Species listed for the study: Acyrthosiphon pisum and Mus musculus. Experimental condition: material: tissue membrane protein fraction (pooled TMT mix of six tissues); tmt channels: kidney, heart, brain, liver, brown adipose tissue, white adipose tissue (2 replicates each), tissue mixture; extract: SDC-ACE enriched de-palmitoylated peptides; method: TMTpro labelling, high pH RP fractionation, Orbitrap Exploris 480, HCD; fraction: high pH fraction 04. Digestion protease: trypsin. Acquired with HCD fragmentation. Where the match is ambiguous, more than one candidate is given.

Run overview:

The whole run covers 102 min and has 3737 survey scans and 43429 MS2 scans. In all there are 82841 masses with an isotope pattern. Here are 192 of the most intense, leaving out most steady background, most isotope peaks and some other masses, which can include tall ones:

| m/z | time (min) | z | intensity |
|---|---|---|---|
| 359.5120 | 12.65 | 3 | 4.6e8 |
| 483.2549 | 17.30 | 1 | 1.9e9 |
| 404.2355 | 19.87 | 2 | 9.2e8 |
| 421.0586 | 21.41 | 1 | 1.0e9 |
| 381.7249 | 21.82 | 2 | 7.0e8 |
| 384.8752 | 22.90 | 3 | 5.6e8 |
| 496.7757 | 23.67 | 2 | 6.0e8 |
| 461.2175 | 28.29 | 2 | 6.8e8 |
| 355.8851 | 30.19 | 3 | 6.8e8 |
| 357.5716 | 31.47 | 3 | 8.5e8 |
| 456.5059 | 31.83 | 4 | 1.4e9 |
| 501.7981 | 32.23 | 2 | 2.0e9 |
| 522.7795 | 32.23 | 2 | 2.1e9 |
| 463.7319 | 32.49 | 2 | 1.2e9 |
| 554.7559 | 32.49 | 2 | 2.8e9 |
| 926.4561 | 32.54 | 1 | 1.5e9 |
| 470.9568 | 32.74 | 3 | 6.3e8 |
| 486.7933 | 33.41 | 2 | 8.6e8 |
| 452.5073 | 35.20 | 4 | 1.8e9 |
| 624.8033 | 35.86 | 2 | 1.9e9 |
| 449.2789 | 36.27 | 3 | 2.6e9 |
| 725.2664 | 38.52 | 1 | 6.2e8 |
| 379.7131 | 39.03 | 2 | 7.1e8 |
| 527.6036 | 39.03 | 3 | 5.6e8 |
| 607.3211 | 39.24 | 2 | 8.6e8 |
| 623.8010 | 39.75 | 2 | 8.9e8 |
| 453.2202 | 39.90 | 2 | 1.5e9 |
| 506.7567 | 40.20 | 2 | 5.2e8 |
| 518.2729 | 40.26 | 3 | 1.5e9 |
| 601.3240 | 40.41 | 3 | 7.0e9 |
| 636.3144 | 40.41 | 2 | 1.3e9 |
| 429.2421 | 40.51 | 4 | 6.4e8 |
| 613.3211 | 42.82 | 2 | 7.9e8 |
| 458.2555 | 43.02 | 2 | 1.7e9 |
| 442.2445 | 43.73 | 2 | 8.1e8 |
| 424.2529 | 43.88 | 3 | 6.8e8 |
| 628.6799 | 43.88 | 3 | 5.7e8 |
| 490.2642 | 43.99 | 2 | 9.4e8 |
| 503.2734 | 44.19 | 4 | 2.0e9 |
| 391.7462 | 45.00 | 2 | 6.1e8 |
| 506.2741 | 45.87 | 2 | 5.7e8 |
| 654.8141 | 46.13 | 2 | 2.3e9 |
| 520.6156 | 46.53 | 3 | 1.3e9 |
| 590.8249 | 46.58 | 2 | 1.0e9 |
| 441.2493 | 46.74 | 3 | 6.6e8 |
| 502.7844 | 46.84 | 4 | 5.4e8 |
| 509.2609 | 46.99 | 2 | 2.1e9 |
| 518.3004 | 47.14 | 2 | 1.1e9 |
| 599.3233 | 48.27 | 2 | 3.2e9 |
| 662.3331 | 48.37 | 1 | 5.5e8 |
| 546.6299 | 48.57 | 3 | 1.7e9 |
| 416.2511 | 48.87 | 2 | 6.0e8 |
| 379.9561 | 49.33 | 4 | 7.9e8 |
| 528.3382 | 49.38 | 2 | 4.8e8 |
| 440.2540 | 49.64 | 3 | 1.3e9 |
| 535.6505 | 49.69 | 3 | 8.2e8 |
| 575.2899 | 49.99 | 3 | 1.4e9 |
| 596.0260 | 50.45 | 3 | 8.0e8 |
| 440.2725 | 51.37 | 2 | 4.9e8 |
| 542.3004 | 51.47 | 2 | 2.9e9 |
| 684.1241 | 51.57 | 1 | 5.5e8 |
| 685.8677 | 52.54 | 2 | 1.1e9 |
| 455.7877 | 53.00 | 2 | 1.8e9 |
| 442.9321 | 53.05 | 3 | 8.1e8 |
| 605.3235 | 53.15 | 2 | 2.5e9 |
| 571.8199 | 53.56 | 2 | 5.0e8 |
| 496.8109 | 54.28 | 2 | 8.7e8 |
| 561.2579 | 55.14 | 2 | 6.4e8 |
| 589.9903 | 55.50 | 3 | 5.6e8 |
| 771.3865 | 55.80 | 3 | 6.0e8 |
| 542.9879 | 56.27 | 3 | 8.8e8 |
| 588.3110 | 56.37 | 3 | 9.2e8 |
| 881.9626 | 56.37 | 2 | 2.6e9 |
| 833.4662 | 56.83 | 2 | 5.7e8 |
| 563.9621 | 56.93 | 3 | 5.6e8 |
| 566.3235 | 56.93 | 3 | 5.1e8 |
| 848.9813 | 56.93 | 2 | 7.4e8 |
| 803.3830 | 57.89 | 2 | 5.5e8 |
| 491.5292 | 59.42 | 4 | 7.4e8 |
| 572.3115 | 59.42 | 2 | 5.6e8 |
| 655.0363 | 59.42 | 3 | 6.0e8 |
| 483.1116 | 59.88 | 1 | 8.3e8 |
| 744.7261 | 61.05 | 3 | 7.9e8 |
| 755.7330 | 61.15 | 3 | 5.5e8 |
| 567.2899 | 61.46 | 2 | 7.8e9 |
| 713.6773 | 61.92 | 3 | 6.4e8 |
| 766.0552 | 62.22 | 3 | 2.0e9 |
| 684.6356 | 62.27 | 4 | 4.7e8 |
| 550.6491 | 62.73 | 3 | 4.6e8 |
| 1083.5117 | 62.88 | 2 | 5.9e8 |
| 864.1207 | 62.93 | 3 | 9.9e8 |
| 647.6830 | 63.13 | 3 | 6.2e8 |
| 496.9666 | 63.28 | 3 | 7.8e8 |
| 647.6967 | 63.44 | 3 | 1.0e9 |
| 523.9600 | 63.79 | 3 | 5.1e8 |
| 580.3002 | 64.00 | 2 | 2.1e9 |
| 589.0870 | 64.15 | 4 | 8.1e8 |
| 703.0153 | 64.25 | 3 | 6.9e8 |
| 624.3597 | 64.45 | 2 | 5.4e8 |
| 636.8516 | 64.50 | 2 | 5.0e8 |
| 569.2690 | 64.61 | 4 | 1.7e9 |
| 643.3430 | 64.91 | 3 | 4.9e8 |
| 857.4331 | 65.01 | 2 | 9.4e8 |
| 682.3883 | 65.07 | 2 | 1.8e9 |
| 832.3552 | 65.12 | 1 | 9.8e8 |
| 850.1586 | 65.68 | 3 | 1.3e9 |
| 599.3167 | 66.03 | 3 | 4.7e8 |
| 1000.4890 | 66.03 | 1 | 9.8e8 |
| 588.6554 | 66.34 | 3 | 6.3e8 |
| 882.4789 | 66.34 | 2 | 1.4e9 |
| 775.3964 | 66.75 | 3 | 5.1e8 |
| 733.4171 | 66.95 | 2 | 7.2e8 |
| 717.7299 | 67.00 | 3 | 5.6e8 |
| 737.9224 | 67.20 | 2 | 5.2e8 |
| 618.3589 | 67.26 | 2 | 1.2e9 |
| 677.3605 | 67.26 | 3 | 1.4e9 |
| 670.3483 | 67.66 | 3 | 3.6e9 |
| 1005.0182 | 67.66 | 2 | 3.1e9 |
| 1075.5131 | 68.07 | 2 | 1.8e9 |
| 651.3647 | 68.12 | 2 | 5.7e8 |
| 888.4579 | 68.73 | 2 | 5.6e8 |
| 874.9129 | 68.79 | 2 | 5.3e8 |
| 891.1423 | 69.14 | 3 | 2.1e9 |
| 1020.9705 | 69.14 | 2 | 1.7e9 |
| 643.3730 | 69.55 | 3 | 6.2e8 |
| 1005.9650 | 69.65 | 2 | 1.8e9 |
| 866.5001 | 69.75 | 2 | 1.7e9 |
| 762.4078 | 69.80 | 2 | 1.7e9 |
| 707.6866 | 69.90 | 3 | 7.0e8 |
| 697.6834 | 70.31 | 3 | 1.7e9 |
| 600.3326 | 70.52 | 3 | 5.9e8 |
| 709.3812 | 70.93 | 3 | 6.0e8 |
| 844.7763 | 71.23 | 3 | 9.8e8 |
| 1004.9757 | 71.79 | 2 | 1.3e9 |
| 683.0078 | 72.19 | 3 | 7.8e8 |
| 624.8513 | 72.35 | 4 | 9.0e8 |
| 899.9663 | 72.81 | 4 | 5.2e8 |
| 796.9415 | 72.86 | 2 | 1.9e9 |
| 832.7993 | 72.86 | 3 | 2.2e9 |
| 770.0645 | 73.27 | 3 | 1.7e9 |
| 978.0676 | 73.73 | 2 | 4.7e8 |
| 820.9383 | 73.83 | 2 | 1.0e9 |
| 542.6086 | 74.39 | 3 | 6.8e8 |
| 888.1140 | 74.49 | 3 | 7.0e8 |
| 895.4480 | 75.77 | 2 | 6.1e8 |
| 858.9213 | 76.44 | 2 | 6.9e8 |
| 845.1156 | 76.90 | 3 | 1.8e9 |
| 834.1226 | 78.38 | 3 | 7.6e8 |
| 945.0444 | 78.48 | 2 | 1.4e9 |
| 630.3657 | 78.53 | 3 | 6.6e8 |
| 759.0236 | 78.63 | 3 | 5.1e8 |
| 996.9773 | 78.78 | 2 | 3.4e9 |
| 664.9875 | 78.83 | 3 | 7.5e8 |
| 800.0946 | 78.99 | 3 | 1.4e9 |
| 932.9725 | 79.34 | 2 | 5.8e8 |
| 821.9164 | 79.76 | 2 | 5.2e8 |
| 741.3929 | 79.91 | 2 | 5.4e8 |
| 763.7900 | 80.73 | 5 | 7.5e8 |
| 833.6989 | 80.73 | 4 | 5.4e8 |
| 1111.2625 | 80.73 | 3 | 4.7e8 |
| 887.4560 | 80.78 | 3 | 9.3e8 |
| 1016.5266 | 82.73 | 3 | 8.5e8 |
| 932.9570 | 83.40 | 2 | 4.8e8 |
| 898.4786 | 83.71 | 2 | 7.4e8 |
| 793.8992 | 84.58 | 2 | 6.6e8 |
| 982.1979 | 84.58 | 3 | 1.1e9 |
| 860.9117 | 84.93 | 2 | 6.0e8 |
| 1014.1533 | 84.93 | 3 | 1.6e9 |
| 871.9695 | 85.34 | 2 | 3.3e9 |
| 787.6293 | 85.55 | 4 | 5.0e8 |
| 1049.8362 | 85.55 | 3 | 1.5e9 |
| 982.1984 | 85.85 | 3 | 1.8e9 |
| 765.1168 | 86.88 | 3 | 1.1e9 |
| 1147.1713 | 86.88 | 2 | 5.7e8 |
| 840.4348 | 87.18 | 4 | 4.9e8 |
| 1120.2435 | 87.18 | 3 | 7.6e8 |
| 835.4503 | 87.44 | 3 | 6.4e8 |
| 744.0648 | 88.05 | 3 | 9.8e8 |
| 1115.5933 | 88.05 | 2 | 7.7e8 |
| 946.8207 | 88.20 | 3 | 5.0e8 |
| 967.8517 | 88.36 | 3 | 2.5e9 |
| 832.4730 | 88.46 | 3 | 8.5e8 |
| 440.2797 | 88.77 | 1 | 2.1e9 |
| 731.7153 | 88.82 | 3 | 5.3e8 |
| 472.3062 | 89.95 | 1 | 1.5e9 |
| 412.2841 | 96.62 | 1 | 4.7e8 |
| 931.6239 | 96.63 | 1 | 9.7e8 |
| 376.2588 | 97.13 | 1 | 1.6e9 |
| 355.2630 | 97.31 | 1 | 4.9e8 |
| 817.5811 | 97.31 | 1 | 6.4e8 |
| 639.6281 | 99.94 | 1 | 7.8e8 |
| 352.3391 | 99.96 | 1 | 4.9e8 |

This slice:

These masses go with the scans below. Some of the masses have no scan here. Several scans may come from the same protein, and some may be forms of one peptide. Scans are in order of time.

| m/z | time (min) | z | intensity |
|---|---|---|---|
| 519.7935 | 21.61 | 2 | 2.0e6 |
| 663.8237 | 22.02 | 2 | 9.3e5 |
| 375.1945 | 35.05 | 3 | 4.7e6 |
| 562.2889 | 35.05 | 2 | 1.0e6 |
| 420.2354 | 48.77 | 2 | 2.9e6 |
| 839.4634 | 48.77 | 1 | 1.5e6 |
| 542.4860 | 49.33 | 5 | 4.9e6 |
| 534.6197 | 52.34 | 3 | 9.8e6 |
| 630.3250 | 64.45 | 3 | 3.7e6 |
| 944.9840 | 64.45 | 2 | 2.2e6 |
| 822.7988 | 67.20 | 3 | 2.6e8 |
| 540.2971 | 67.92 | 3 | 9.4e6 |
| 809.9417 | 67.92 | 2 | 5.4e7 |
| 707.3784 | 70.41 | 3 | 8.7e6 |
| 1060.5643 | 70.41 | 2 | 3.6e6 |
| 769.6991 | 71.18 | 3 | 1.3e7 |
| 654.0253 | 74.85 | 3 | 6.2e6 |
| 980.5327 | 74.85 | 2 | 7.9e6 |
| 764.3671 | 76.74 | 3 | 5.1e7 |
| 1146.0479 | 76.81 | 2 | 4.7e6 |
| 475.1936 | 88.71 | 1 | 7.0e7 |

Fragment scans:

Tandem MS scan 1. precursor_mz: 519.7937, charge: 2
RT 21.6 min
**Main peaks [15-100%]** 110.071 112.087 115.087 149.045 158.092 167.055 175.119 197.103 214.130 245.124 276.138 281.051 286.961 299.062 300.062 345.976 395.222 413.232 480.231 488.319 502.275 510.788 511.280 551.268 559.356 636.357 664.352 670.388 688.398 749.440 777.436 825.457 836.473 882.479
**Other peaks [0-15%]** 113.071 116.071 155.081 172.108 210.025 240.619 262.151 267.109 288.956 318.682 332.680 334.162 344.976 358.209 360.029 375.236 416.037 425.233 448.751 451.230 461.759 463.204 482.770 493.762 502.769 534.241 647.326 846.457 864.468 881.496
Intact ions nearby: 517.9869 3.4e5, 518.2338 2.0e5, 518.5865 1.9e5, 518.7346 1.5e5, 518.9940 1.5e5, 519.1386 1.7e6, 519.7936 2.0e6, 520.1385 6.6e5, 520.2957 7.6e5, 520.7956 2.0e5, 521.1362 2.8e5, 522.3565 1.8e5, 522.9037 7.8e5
Peak annotations:
- y1, 175.119
- y2, 262.151
- y3, 375.236
- y4, 488.319
- y5, 559.356
- y6, 688.398
- y7, 825.457
- y7++, 413.232
- b2, 214.130
- b4, 480.231
- b4++, 240.619
- b5, 551.268
- b5++, 276.138
- b6, 664.352
- b6++, 332.680
- b7, 777.436
- b8, 864.468
- y1-NH3, 158.092
- y2-NH3, 245.124
- y3-NH3, 358.209
- y6-H2O, 670.388
- y8-NH3++, 482.770
- b2-NH3, 197.103
- b3-NH3, 334.162
- b4-NH3, 463.204
- b5-NH3, 534.241
- b6-NH3, 647.326
- b8-H2O, 846.457
- a6, 636.357
- a7, 749.440
- a8, 836.473
- p-H2O++, 510.788
- p-NH3++, 511.280
- internal-HE, 267.109
- internal-HEAL, 451.230
- Imm-H, 110.071
- Imm-R-NH3, 112.087
Matches: {"GRHEALLSR": "secure"}
From: ATP-binding cassette sub-family B member 6 (Abcb6, Q9DC29)

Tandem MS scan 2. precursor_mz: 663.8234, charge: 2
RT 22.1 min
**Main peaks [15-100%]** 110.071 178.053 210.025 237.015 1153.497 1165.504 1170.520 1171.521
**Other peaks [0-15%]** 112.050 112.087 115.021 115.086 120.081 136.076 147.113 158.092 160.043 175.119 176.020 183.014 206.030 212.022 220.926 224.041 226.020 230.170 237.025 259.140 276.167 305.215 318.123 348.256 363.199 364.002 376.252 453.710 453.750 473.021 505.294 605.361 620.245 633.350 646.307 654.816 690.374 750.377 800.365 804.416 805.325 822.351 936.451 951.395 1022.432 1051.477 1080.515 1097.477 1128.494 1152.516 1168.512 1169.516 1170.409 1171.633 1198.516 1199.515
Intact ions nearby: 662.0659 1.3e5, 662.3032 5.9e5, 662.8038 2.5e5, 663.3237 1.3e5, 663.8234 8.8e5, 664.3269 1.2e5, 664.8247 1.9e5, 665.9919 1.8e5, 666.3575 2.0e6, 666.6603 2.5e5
Peak annotations:
- y1, 175.119
- y2, 276.167
- y3, 363.199
- y7, 822.351
- y8, 951.395
- b1, 376.252
- b2, 505.294
- b3, 633.350
- b4, 690.374
- b5, 804.416
- b7, 1051.477
- y1-NH3, 158.092
- y2-NH3, 259.140
- y5-NH3, 620.245
- y7-NH3, 805.325
- a1, 348.256
- a3, 605.361
- p-H2O++, 654.816
- Imm-R-NH3, 112.087
- whole tag, 305.215
Matches: {"(tmtpro)-AEQGNC(cam)STR": "secure"}
From: Pecanex-like protein 1 (Pcnx1, Q9QYC1)

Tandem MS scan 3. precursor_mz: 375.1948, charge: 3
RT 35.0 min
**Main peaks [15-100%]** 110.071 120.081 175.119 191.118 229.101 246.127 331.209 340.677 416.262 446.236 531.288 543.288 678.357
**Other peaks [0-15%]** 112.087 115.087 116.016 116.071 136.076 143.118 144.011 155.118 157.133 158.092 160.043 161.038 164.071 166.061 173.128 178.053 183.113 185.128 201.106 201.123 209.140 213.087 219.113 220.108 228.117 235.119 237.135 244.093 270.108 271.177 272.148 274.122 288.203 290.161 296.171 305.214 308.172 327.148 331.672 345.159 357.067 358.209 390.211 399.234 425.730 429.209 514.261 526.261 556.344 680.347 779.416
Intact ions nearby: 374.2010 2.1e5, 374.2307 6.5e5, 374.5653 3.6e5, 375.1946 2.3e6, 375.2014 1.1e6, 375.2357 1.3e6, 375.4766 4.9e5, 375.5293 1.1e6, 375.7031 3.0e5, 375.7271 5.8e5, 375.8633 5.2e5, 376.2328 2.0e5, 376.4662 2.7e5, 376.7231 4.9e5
Peak annotations:
- y1, 175.119
- y3, 331.209
- y4, 446.236
- y5, 543.288
- y5++, 272.148
- y6, 680.347
- y6++, 340.677
- y7, 779.416
- y7++, 390.211
- y8++, 425.730
- b2, 274.122
- b3, 345.159
- y1-NH3, 158.092
- y4-NH3, 429.209
- y5-NH3, 526.261
- y6-H2O++, 331.672
- b3-H2O, 327.148
- a2, 246.127
- internal-LA-CO, 157.133
- internal-LA, 185.128
- internal-VH-CO, 209.140
- internal-PD, 213.087
- internal-HP, 235.119
- internal-VH, 237.135
- internal-PDG, 270.108
- internal-AVH, 308.172
- Imm-H, 110.071
- Imm-R-NH3, 112.087
Matches: {"C(cam)LAVHPDGVR": "secure"}
From: Echinoderm microtubule-associated protein-like 3 (Eml3, Q8VC03)

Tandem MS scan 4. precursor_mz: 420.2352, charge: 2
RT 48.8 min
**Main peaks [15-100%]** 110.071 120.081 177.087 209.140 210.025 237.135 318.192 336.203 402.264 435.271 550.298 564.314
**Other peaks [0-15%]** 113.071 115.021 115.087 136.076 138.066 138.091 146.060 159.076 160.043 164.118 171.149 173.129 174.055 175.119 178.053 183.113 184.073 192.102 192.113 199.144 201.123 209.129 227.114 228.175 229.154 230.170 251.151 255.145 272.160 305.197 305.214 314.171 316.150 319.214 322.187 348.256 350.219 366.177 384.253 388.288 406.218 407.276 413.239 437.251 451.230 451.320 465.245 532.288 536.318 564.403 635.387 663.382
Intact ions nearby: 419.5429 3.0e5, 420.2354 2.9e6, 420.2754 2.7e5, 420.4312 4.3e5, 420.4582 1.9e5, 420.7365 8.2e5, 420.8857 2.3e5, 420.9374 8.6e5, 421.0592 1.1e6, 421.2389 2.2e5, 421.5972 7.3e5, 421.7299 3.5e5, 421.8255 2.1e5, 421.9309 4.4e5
Peak annotations:
- y2, 177.087
- b2, 237.135
- b3, 336.203
- b4, 435.271
- b5, 550.298
- b6, 663.382
- y2-H2O, 159.076
- y3-H2O, 272.160
- b3-H2O, 318.192
- b5-H2O, 532.288
- a2, 209.140
- a4, 407.276
- a6, 635.387
- internal-VV-CO, 171.149
- internal-LS-CO, 173.129
- internal-LS-H2O, 183.113
- internal-VV, 199.144
- internal-LS, 201.123
- internal-VVD, 314.171
- internal-DLS, 316.150
- internal-VVVD, 413.239
- Imm-H, 110.071
Matches: {"HVVVDLSA": "probable"}
From: Leucine-rich repeat LGI family member 3 (Lgi3, Q8K406)

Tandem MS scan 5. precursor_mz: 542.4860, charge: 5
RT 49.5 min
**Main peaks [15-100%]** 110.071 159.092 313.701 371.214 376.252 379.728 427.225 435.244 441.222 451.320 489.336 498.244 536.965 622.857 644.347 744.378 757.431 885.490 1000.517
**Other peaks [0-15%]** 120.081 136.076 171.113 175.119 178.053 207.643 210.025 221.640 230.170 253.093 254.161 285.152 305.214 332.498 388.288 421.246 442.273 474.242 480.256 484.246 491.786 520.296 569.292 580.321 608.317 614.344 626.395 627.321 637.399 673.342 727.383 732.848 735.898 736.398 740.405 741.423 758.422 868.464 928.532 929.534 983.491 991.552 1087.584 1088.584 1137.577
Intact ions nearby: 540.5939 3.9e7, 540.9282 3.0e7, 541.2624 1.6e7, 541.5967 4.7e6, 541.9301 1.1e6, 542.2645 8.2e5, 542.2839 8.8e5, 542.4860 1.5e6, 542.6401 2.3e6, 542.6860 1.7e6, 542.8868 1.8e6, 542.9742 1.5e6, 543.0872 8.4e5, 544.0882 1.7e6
Peak annotations:
- y1, 451.320
- y2, 637.399
- y5, 991.552
- y7++, 622.857
- y10++, 758.422
- b1, 442.273
- b1++, 221.640
- b3, 673.342
- b4, 744.378
- b5++, 441.222
- b6++, 498.244
- b6+++, 332.498
- b11++, 732.848
- y7-NH3++, 614.344
- internal-PRPE, 480.256
- internal-PRPEQ, 608.317
- Imm-H, 110.071
- Imm-W, 159.092
- whole tag, 305.214
Matches: {"(tmtpro)-HAC(cam)AHNPTGVDPRPEQWK(tmtpro)": "secure"}
From: Aspartate aminotransferase, mitochondrial (Got2, P05202)

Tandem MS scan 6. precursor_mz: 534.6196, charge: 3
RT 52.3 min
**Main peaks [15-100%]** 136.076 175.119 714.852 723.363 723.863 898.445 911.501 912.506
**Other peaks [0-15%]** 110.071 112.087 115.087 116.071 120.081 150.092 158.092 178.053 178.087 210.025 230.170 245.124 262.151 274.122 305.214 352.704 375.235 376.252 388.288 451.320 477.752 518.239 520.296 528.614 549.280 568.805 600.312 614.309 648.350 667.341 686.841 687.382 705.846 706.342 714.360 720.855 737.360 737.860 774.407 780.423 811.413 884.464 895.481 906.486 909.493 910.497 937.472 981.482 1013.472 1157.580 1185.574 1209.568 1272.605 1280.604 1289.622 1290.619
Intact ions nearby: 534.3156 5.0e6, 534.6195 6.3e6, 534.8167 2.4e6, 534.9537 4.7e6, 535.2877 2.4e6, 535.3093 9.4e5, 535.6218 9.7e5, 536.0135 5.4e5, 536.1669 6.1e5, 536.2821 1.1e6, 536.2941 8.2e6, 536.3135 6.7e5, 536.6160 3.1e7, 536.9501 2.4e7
Peak annotations:
- y1, 175.119
- y2, 262.151
- y3, 375.235
- y5, 648.350
- y6, 811.413
- y7, 898.445
- y8, 1013.472
- b1, 376.252
- b4++, 352.704
- b6++, 477.752
- b8++, 614.309
- y1-NH3, 158.092
- y2-NH3, 245.124
- y4-NH3, 518.239
- y10-NH3, 1209.568
- b5-NH3, 774.407
- b6-NH3, 937.472
- p-H2O+++, 528.614
- Imm-R-NH3, 112.087
- Imm-Y, 136.076
- whole tag, 305.214
Matches: {"(tmtpro)-AGRDSYLC(cam)LSR": "secure"}
From: Leucine-rich repeat LGI family member 3 (Lgi3, Q8K406)

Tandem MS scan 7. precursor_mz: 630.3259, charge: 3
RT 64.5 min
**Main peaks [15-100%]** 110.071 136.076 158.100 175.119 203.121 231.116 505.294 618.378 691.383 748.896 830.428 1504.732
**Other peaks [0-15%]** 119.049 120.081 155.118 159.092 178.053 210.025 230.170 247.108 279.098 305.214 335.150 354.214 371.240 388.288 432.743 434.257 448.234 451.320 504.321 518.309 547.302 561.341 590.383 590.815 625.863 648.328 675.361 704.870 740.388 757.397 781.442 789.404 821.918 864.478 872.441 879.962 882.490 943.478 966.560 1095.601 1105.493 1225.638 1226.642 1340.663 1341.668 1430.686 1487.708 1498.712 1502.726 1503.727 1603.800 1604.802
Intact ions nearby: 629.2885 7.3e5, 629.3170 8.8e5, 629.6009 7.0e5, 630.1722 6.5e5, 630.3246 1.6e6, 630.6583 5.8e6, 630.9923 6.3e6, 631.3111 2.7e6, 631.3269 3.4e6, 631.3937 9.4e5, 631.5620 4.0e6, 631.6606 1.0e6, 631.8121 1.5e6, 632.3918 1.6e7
Peak annotations:
- y1, 175.119
- y2, 335.150
- y3, 448.234
- y4, 547.302
- y5, 675.361
- y6, 789.404
- b1, 434.257
- b2, 505.294
- b3, 618.378
- b4, 781.442
- b5, 882.490
- y7-CH4SO, 872.441
- y8-CH4SO, 943.478
- b5-H2O, 864.478
- a3, 590.383
- Imm-Y, 136.076
- whole tag, 305.214
Matches: {"(tmtpro)-EAIYTAM(ox)NQVLC(cam)R": "secure"}
From: Acyl-CoA dehydrogenase family member 10 (Acad10, Q8K370)

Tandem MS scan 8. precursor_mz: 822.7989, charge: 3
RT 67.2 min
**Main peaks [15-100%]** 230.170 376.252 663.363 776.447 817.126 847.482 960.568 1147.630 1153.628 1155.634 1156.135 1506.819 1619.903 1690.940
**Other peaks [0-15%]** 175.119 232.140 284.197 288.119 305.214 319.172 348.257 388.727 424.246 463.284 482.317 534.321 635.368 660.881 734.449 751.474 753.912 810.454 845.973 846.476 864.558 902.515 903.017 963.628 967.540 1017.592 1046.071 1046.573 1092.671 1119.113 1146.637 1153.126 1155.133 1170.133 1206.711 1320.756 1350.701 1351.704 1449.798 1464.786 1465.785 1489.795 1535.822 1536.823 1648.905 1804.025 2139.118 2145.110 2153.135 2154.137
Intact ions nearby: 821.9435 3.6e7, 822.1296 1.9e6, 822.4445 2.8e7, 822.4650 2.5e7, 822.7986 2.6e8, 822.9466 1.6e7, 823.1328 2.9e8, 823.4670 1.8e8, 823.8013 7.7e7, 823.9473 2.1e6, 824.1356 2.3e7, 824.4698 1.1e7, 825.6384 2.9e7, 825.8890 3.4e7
Peak annotations:
- y1, 175.119
- y2, 232.140
- y3, 319.172
- y4, 751.474
- y5, 864.558
- y6, 963.628
- y6++, 482.317
- y7, 1092.671
- y8, 1206.711
- y9, 1320.756
- y9++, 660.881
- y10, 1449.798
- y11, 1506.819
- y11++, 753.912
- y12, 1619.903
- y12++, 810.454
- y13, 1690.940
- y13++, 845.973
- y14, 1804.025
- y14++, 902.515
- y17++, 1046.071
- b1, 376.252
- b2, 463.284
- b3, 534.321
- b4, 663.363
- b5, 776.447
- b6, 847.482
- b7, 960.568
- b8, 1017.592
- b9, 1146.637
- y4-NH3, 734.449
- y11-NH3, 1489.795
- a1, 348.257
- a4, 635.368
- p-NH3+++, 817.126
- internal-SAE, 288.119
- whole tag, 305.214
- y13++ M+1, 846.476
- y14++ M+1, 903.017
- y17++ M+1, 1046.573
Matches: {"(tmtpro)-ASAELALGENNEVLK(tmtpro)SGR": "secure"}
From: Aspartate aminotransferase, mitochondrial (Got2, P05202)

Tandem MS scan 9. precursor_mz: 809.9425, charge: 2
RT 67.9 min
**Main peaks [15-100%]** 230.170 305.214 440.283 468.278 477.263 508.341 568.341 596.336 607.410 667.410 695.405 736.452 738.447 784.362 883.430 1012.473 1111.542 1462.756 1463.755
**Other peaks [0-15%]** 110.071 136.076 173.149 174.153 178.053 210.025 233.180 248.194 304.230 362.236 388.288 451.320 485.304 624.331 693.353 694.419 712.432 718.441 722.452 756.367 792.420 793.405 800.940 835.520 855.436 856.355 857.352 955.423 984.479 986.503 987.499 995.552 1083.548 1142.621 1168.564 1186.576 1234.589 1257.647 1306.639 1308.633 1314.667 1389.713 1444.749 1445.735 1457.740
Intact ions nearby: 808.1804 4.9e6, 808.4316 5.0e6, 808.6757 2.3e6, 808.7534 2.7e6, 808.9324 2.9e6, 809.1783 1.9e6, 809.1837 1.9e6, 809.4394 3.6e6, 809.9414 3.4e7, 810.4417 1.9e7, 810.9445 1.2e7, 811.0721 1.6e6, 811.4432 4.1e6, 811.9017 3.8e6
Peak annotations:
- y1, 451.320
- y2, 508.341
- y3, 607.410
- y4, 736.452
- y5, 835.520
- y6, 995.552
- y7, 1142.621
- y8, 1257.647
- b1, 362.236
- b2, 477.263
- b3, 624.331
- b4, 784.362
- b5, 883.430
- b6, 1012.473
- b7, 1111.542
- b8, 1168.564
- y4-H2O, 718.441
- a3, 596.336
- a4, 756.367
- a5, 855.436
- a6, 984.479
- a7, 1083.548
- p-H2O++, 800.940
- whole tag, 305.214
Matches: {"(tmtpro)-GDFC(cam)VEVGK(tmtpro)": "secure"}
From: Nucleoside diphosphate kinase (Ndk3, Q9JIK8)

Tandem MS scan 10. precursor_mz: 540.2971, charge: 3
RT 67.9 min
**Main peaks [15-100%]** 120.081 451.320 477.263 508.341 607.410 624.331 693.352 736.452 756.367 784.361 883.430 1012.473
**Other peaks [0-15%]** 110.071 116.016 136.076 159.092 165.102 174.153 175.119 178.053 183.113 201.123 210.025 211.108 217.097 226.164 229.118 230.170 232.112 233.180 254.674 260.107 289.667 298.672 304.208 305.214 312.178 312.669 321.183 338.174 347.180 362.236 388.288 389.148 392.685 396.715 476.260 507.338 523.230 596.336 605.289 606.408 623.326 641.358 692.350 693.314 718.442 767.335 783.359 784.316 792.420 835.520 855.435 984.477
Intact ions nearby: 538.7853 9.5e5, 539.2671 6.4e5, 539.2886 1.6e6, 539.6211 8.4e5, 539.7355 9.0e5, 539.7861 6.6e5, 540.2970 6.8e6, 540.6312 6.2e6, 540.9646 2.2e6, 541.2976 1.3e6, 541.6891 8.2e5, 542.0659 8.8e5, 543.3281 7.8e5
The same neutral mass as scan 9, in a different charge state and at about the same time. Recurring here: that scan's b4, b5, b6, y1, y2, y3, y4 and y5.
Peak annotations:
- y1, 451.320
- y1++, 226.164
- y2, 508.341
- y2++, 254.674
- y3, 607.410
- y3++, 304.208
- y4, 736.452
- y5, 835.520
- b1, 362.236
- b2, 477.263
- b3, 624.331
- b4, 784.361
- b5, 883.430
- b6, 1012.473
- y4-H2O, 718.442
- a3, 596.336
- a4, 756.367
- a5, 855.435
- a6, 984.477
- internal-VE-CO, 201.123
- internal-VE-H2O, 211.108
- internal-VE, 229.118
- internal-C(cam)V-CO, 232.112
- internal-C(cam)V, 260.107
- internal-C(cam)VE, 389.148
- Imm-F, 120.081
- whole tag, 305.214
Matches: {"(tmtpro)-GDFC(cam)VEVGK(tmtpro)": "secure"}
From: Nucleoside diphosphate kinase (Ndk3, Q9JIK8)

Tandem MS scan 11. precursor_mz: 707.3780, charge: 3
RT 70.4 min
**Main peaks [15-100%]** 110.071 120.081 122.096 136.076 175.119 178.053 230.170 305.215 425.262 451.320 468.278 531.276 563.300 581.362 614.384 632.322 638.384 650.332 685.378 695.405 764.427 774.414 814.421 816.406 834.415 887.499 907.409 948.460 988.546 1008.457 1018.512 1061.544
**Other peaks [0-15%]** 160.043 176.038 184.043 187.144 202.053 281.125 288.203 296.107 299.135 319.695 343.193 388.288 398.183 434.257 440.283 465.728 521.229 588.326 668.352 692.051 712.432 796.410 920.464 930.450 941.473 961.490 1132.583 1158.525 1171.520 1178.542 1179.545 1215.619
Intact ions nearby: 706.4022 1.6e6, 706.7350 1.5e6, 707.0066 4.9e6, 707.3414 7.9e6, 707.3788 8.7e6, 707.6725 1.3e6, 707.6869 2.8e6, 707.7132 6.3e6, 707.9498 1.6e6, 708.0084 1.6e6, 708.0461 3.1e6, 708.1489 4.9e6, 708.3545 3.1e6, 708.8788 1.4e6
Peak annotations:
- y1, 451.320
- y2, 614.384
- y3, 774.414
- y4, 887.499
- y5, 988.546
- b1, 434.257
- b2, 563.300
- b3, 650.332
- b5, 834.415
- b6, 948.460
- b7, 1061.544
- b8, 1132.583
- b3-H2O, 632.322
- b5-H2O, 816.406
- b6-H2O, 930.450
- b9-H2O, 1215.619
- a6, 920.464
- internal-PSN-H2O, 281.125
- internal-PSN, 299.135
- Imm-Y, 136.076
- whole tag, 305.215
Matches: {"(tmtpro)-EESPSNLATLC(cam)YK(tmtpro)": "secure"}
From: Protein HID1 (Hid1, Q8R1F6)

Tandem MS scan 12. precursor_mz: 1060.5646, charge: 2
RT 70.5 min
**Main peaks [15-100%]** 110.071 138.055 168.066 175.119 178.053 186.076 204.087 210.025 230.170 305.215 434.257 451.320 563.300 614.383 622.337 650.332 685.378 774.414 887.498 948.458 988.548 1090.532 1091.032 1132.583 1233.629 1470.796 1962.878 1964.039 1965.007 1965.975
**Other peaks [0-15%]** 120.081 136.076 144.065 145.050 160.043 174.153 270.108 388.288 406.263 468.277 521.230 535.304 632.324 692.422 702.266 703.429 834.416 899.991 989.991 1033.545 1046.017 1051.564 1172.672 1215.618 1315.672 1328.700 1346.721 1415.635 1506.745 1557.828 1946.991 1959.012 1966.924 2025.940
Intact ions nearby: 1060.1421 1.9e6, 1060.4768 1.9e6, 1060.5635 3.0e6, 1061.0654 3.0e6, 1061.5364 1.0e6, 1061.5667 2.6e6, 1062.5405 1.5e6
The same neutral mass as scan 11, at another charge and at about the same time. Recurring here: scan 11's b5, b6, b8, y1, y2, y3, y4 and y5.
Peak annotations:
- y1, 451.320
- y2, 614.383
- y3, 774.414
- y4, 887.498
- y5, 988.548
- y7, 1172.672
- y10, 1470.796
- y11, 1557.828
- b1, 434.257
- b2, 563.300
- b3, 650.332
- b5, 834.416
- b6, 948.458
- b8, 1132.583
- b9, 1233.629
- b10, 1346.721
- b11, 1506.745
- b3-H2O, 632.324
- b9-H2O, 1215.618
- b10-H2O, 1328.700
- a1, 406.263
- a2, 535.304
- a3, 622.337
- p-H2O++, 1051.564
- Imm-Y, 136.076
- whole tag, 305.215
Matches: {"(tmtpro)-EESPSNLATLC(cam)YK(tmtpro)": "secure"}
From: Protein HID1 (Hid1, Q8R1F6)

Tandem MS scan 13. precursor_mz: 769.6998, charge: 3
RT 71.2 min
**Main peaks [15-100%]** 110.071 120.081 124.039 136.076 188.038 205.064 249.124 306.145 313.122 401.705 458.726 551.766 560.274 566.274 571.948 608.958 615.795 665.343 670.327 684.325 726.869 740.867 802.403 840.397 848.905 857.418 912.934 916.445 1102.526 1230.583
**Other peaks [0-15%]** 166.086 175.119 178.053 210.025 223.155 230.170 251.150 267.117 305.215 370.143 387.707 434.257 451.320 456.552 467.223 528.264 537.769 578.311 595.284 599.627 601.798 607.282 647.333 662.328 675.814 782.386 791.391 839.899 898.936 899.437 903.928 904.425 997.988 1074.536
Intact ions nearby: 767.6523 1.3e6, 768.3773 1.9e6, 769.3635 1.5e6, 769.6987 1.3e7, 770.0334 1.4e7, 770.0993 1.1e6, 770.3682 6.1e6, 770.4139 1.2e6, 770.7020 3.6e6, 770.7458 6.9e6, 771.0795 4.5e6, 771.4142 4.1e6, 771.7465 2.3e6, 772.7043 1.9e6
Peak annotations:
- y1, 166.086
- y2, 313.122
- y3, 370.143
- b1, 434.257
- b3, 578.311
- b4, 665.343
- b5, 802.403
- b5++, 401.705
- b6, 916.445
- b6++, 458.726
- b7, 1102.526
- b7++, 551.766
- b8, 1230.583
- b8++, 615.795
- b9++, 684.325
- b10++, 740.867
- b11++, 791.391
- b12++, 848.905
- b13++, 912.934
- b15++, 997.988
- y2-CH4SO, 249.124
- y3-CH4SO, 306.145
- b4-H2O, 647.333
- b8-NH3++, 607.282
- b9-NH3++, 675.814
- b11-H2O++, 782.386
- b12-H2O++, 839.899
- b12-NH3++, 840.397
- b13-H2O++, 903.928
- b13-NH3++, 904.425
- a7, 1074.536
- internal-GM(ox), 205.064
- internal-HI-CO, 223.155
- internal-HI, 251.150
- internal-HITD, 467.223
- Imm-H, 110.071
- Imm-F, 120.081
- whole tag, 305.215
Matches: {"(tmtpro)-EGSSHNWQHITDQIGM(ox)F": "secure"}
From: Aspartate aminotransferase, mitochondrial (Got2, P05202)

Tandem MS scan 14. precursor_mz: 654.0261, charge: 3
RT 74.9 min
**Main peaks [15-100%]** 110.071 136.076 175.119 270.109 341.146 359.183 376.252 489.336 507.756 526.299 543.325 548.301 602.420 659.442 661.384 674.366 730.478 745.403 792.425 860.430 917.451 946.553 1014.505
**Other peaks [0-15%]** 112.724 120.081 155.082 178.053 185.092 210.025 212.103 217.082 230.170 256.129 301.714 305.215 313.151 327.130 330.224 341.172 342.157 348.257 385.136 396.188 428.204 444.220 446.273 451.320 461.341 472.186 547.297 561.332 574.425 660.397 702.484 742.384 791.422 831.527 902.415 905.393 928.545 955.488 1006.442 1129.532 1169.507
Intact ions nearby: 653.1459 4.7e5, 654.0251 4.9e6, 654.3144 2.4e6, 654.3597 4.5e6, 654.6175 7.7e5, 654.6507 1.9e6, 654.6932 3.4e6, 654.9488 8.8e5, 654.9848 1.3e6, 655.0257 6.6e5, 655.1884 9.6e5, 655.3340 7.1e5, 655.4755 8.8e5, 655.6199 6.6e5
Peak annotations:
- y1, 175.119
- y4, 446.273
- y5, 543.325
- y6, 674.366
- y7, 745.403
- y8, 860.430
- y9, 917.451
- y10, 1014.505
- y10++, 507.756
- y11, 1129.532
- b1, 376.252
- b2, 489.336
- b3, 602.420
- b4, 659.442
- b5, 730.478
- b6, 831.527
- b7, 946.553
- y5-NH3, 526.299
- b7-H2O, 928.545
- a1, 348.257
- a2, 461.341
- a3, 574.425
- a5, 702.484
- internal-PG, 155.082
- internal-TD, 217.082
- internal-PGT, 256.129
- internal-DPG, 270.109
- internal-PGDA, 341.146
- internal-DPGD, 385.136
- internal-PGDAM, 472.186
- whole tag, 305.215
Matches: {"(tmtpro)-ALIGATDPGDAMPGTIR": "probable"}
From: Nucleoside diphosphate kinase (Ndk3, Q9JIK8)
Likely co-fragmented peptide: (tmtpro)-AANVLEGVC(cam)GLQPGDR (3+), giving y4 444.220, b3 561.332, b4 660.397, y7 742.384, y8 902.415

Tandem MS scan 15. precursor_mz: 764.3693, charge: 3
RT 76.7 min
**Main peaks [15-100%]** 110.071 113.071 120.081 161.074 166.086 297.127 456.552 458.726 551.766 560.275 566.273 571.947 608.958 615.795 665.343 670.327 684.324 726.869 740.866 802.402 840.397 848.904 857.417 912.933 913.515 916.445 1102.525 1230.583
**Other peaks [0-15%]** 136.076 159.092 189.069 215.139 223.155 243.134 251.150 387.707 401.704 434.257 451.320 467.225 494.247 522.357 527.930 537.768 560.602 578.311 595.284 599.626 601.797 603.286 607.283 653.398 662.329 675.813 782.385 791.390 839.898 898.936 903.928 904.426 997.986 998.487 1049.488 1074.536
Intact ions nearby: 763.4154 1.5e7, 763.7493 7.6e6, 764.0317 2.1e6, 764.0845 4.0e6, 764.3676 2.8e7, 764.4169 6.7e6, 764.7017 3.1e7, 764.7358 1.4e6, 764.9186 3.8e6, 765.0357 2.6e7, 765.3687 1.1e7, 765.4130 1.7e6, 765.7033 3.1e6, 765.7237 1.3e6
Against scan 13, the neutral mass is about 15.99 Da lighter. Shared peaks include that scan's b8++, b9++, b10++, b11++, b12++, b13++, b15++ and y1. Moved by the same mass: scan 13's y2 to 297.127.
Peak annotations:
- y1, 166.086
- y2, 297.127
- b1, 434.257
- b3, 578.311
- b4, 665.343
- b5, 802.402
- b5++, 401.704
- b6, 916.445
- b6++, 458.726
- b7, 1102.525
- b7++, 551.766
- b8, 1230.583
- b8++, 615.795
- b9++, 684.324
- b10++, 740.866
- b11++, 791.390
- b12++, 848.904
- b13++, 912.933
- b15++, 997.986
- b8-NH3++, 607.283
- b9-NH3++, 675.813
- b11-H2O++, 782.385
- b12-H2O++, 839.898
- b12-NH3++, 840.397
- b13-H2O++, 903.928
- b13-NH3++, 904.426
- a7, 1074.536
- internal-GM-CO, 161.074
- internal-GM, 189.069
- internal-IT, 215.139
- internal-HI-CO, 223.155
- internal-HI, 251.150
- internal-HITD, 467.225
- Imm-H, 110.071
- Imm-F, 120.081
- Imm-W, 159.092
- b15++ M+1, 998.487
Matches: {"(tmtpro)-EGSSHNWQHITDQIGMF": "secure"}
From: Aspartate aminotransferase, mitochondrial (Got2, P05202)

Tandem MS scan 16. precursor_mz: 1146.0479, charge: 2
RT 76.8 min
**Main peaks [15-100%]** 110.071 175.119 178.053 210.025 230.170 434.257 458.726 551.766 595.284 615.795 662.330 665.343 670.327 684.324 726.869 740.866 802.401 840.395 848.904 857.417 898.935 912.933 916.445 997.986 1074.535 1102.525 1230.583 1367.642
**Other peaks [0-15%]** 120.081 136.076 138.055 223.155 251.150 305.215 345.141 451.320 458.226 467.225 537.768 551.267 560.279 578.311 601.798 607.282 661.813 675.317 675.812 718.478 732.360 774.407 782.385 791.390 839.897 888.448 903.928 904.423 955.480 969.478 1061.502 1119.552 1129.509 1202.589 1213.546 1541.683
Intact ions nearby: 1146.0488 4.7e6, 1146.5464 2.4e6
Same neutral mass as scan 15, in a different charge state and at about the same time. The peaks in common include that scan's b8, b8++, b9++, b10++, b11++, b12++, b13++ and b15++.
Peak annotations:
- y9, 1061.502
- b1, 434.257
- b3, 578.311
- b4, 665.343
- b5, 802.401
- b6, 916.445
- b7, 1102.525
- b8, 1230.583
- b8++, 615.795
- b9, 1367.642
- b9++, 684.324
- b10++, 740.866
- b11++, 791.390
- b12++, 848.904
- b13++, 912.933
- b14++, 969.478
- b15++, 997.986
- b8-NH3, 1213.546
- b8-NH3++, 607.282
- b9-H2O++, 675.317
- b9-NH3++, 675.812
- b10-NH3++, 732.360
- b11-H2O++, 782.385
- b12-H2O++, 839.897
- b12-NH3++, 840.395
- b13-H2O++, 903.928
- b13-NH3++, 904.423
- a5, 774.407
- a6, 888.448
- a7, 1074.535
- a8, 1202.589
- internal-HI-CO, 223.155
- internal-HI, 251.150
- internal-TDQ, 345.141
- internal-ITDQ, 458.226
- internal-HITD, 467.225
- Imm-H, 110.071
- Imm-F, 120.081
- whole tag, 305.215
Matches: {"(tmtpro)-EGSSHNWQHITDQIGMF": "secure"}
From: Aspartate aminotransferase, mitochondrial (Got2, P05202)

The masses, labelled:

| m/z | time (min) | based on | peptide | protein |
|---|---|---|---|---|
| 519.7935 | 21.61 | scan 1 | GRHEALLSR | Abcb6 |
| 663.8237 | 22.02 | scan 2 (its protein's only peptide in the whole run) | (tmtpro)-AEQGNC(cam)STR | Pcnx1 (rests on one peptide) |
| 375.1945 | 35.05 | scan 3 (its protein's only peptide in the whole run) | C(cam)LAVHPDGVR | Eml3 (rests on one peptide) |
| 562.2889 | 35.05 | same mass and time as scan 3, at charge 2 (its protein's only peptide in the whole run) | C(cam)LAVHPDGVR | Eml3 (rests on one peptide) |
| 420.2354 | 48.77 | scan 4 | HVVVDLSA | Lgi3 |
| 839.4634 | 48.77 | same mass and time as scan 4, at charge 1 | HVVVDLSA | Lgi3 |
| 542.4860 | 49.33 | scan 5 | (tmtpro)-HAC(cam)AHNPTGVDPRPEQWK(tmtpro) | Got2 |
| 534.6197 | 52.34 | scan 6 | (tmtpro)-AGRDSYLC(cam)LSR | Lgi3 |
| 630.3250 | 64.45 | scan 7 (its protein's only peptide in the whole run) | (tmtpro)-EAIYTAM(ox)NQVLC(cam)R | Acad10 (rests on one peptide) |
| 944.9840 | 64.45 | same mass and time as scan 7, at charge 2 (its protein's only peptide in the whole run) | (tmtpro)-EAIYTAM(ox)NQVLC(cam)R | Acad10 (rests on one peptide) |
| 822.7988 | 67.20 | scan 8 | (tmtpro)-ASAELALGENNEVLK(tmtpro)SGR | Got2 |
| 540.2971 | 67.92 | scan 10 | (tmtpro)-GDFC(cam)VEVGK(tmtpro) | Ndk3 |
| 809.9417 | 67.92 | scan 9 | (tmtpro)-GDFC(cam)VEVGK(tmtpro) | Ndk3 |
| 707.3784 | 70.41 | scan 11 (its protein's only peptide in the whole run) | (tmtpro)-EESPSNLATLC(cam)YK(tmtpro) | Hid1 (rests on one peptide) |
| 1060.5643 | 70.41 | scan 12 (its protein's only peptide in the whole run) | (tmtpro)-EESPSNLATLC(cam)YK(tmtpro) | Hid1 (rests on one peptide) |
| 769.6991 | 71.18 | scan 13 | (tmtpro)-EGSSHNWQHITDQIGM(ox)F | Got2 |
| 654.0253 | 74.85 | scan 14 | (tmtpro)-ALIGATDPGDAMPGTIR | Ndk3 |
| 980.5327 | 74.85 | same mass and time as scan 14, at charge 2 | (tmtpro)-ALIGATDPGDAMPGTIR | Ndk3 |
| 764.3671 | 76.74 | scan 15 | (tmtpro)-EGSSHNWQHITDQIGMF | Got2 |
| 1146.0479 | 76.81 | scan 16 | (tmtpro)-EGSSHNWQHITDQIGMF | Got2 |
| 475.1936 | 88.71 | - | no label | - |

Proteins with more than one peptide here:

- Scans 4 and 6: 2 peptides of Leucine-rich repeat LGI family member 3 (Lgi3, Q8K406). These scans cover residues 431-441 and 541-548 of its 548 residues.
- Scans 5, 8, 13, 15 and 16: 3 peptides of Aspartate aminotransferase, mitochondrial (Got2, P05202). These scans cover residues 108-125, 210-227 and 365-381 of its 430 residues.
- Scans 9, 10 and 14: 2 peptides of Nucleoside diphosphate kinase (Ndk3, Q9JIK8). These scans cover residues 104-129 of its 167 residues.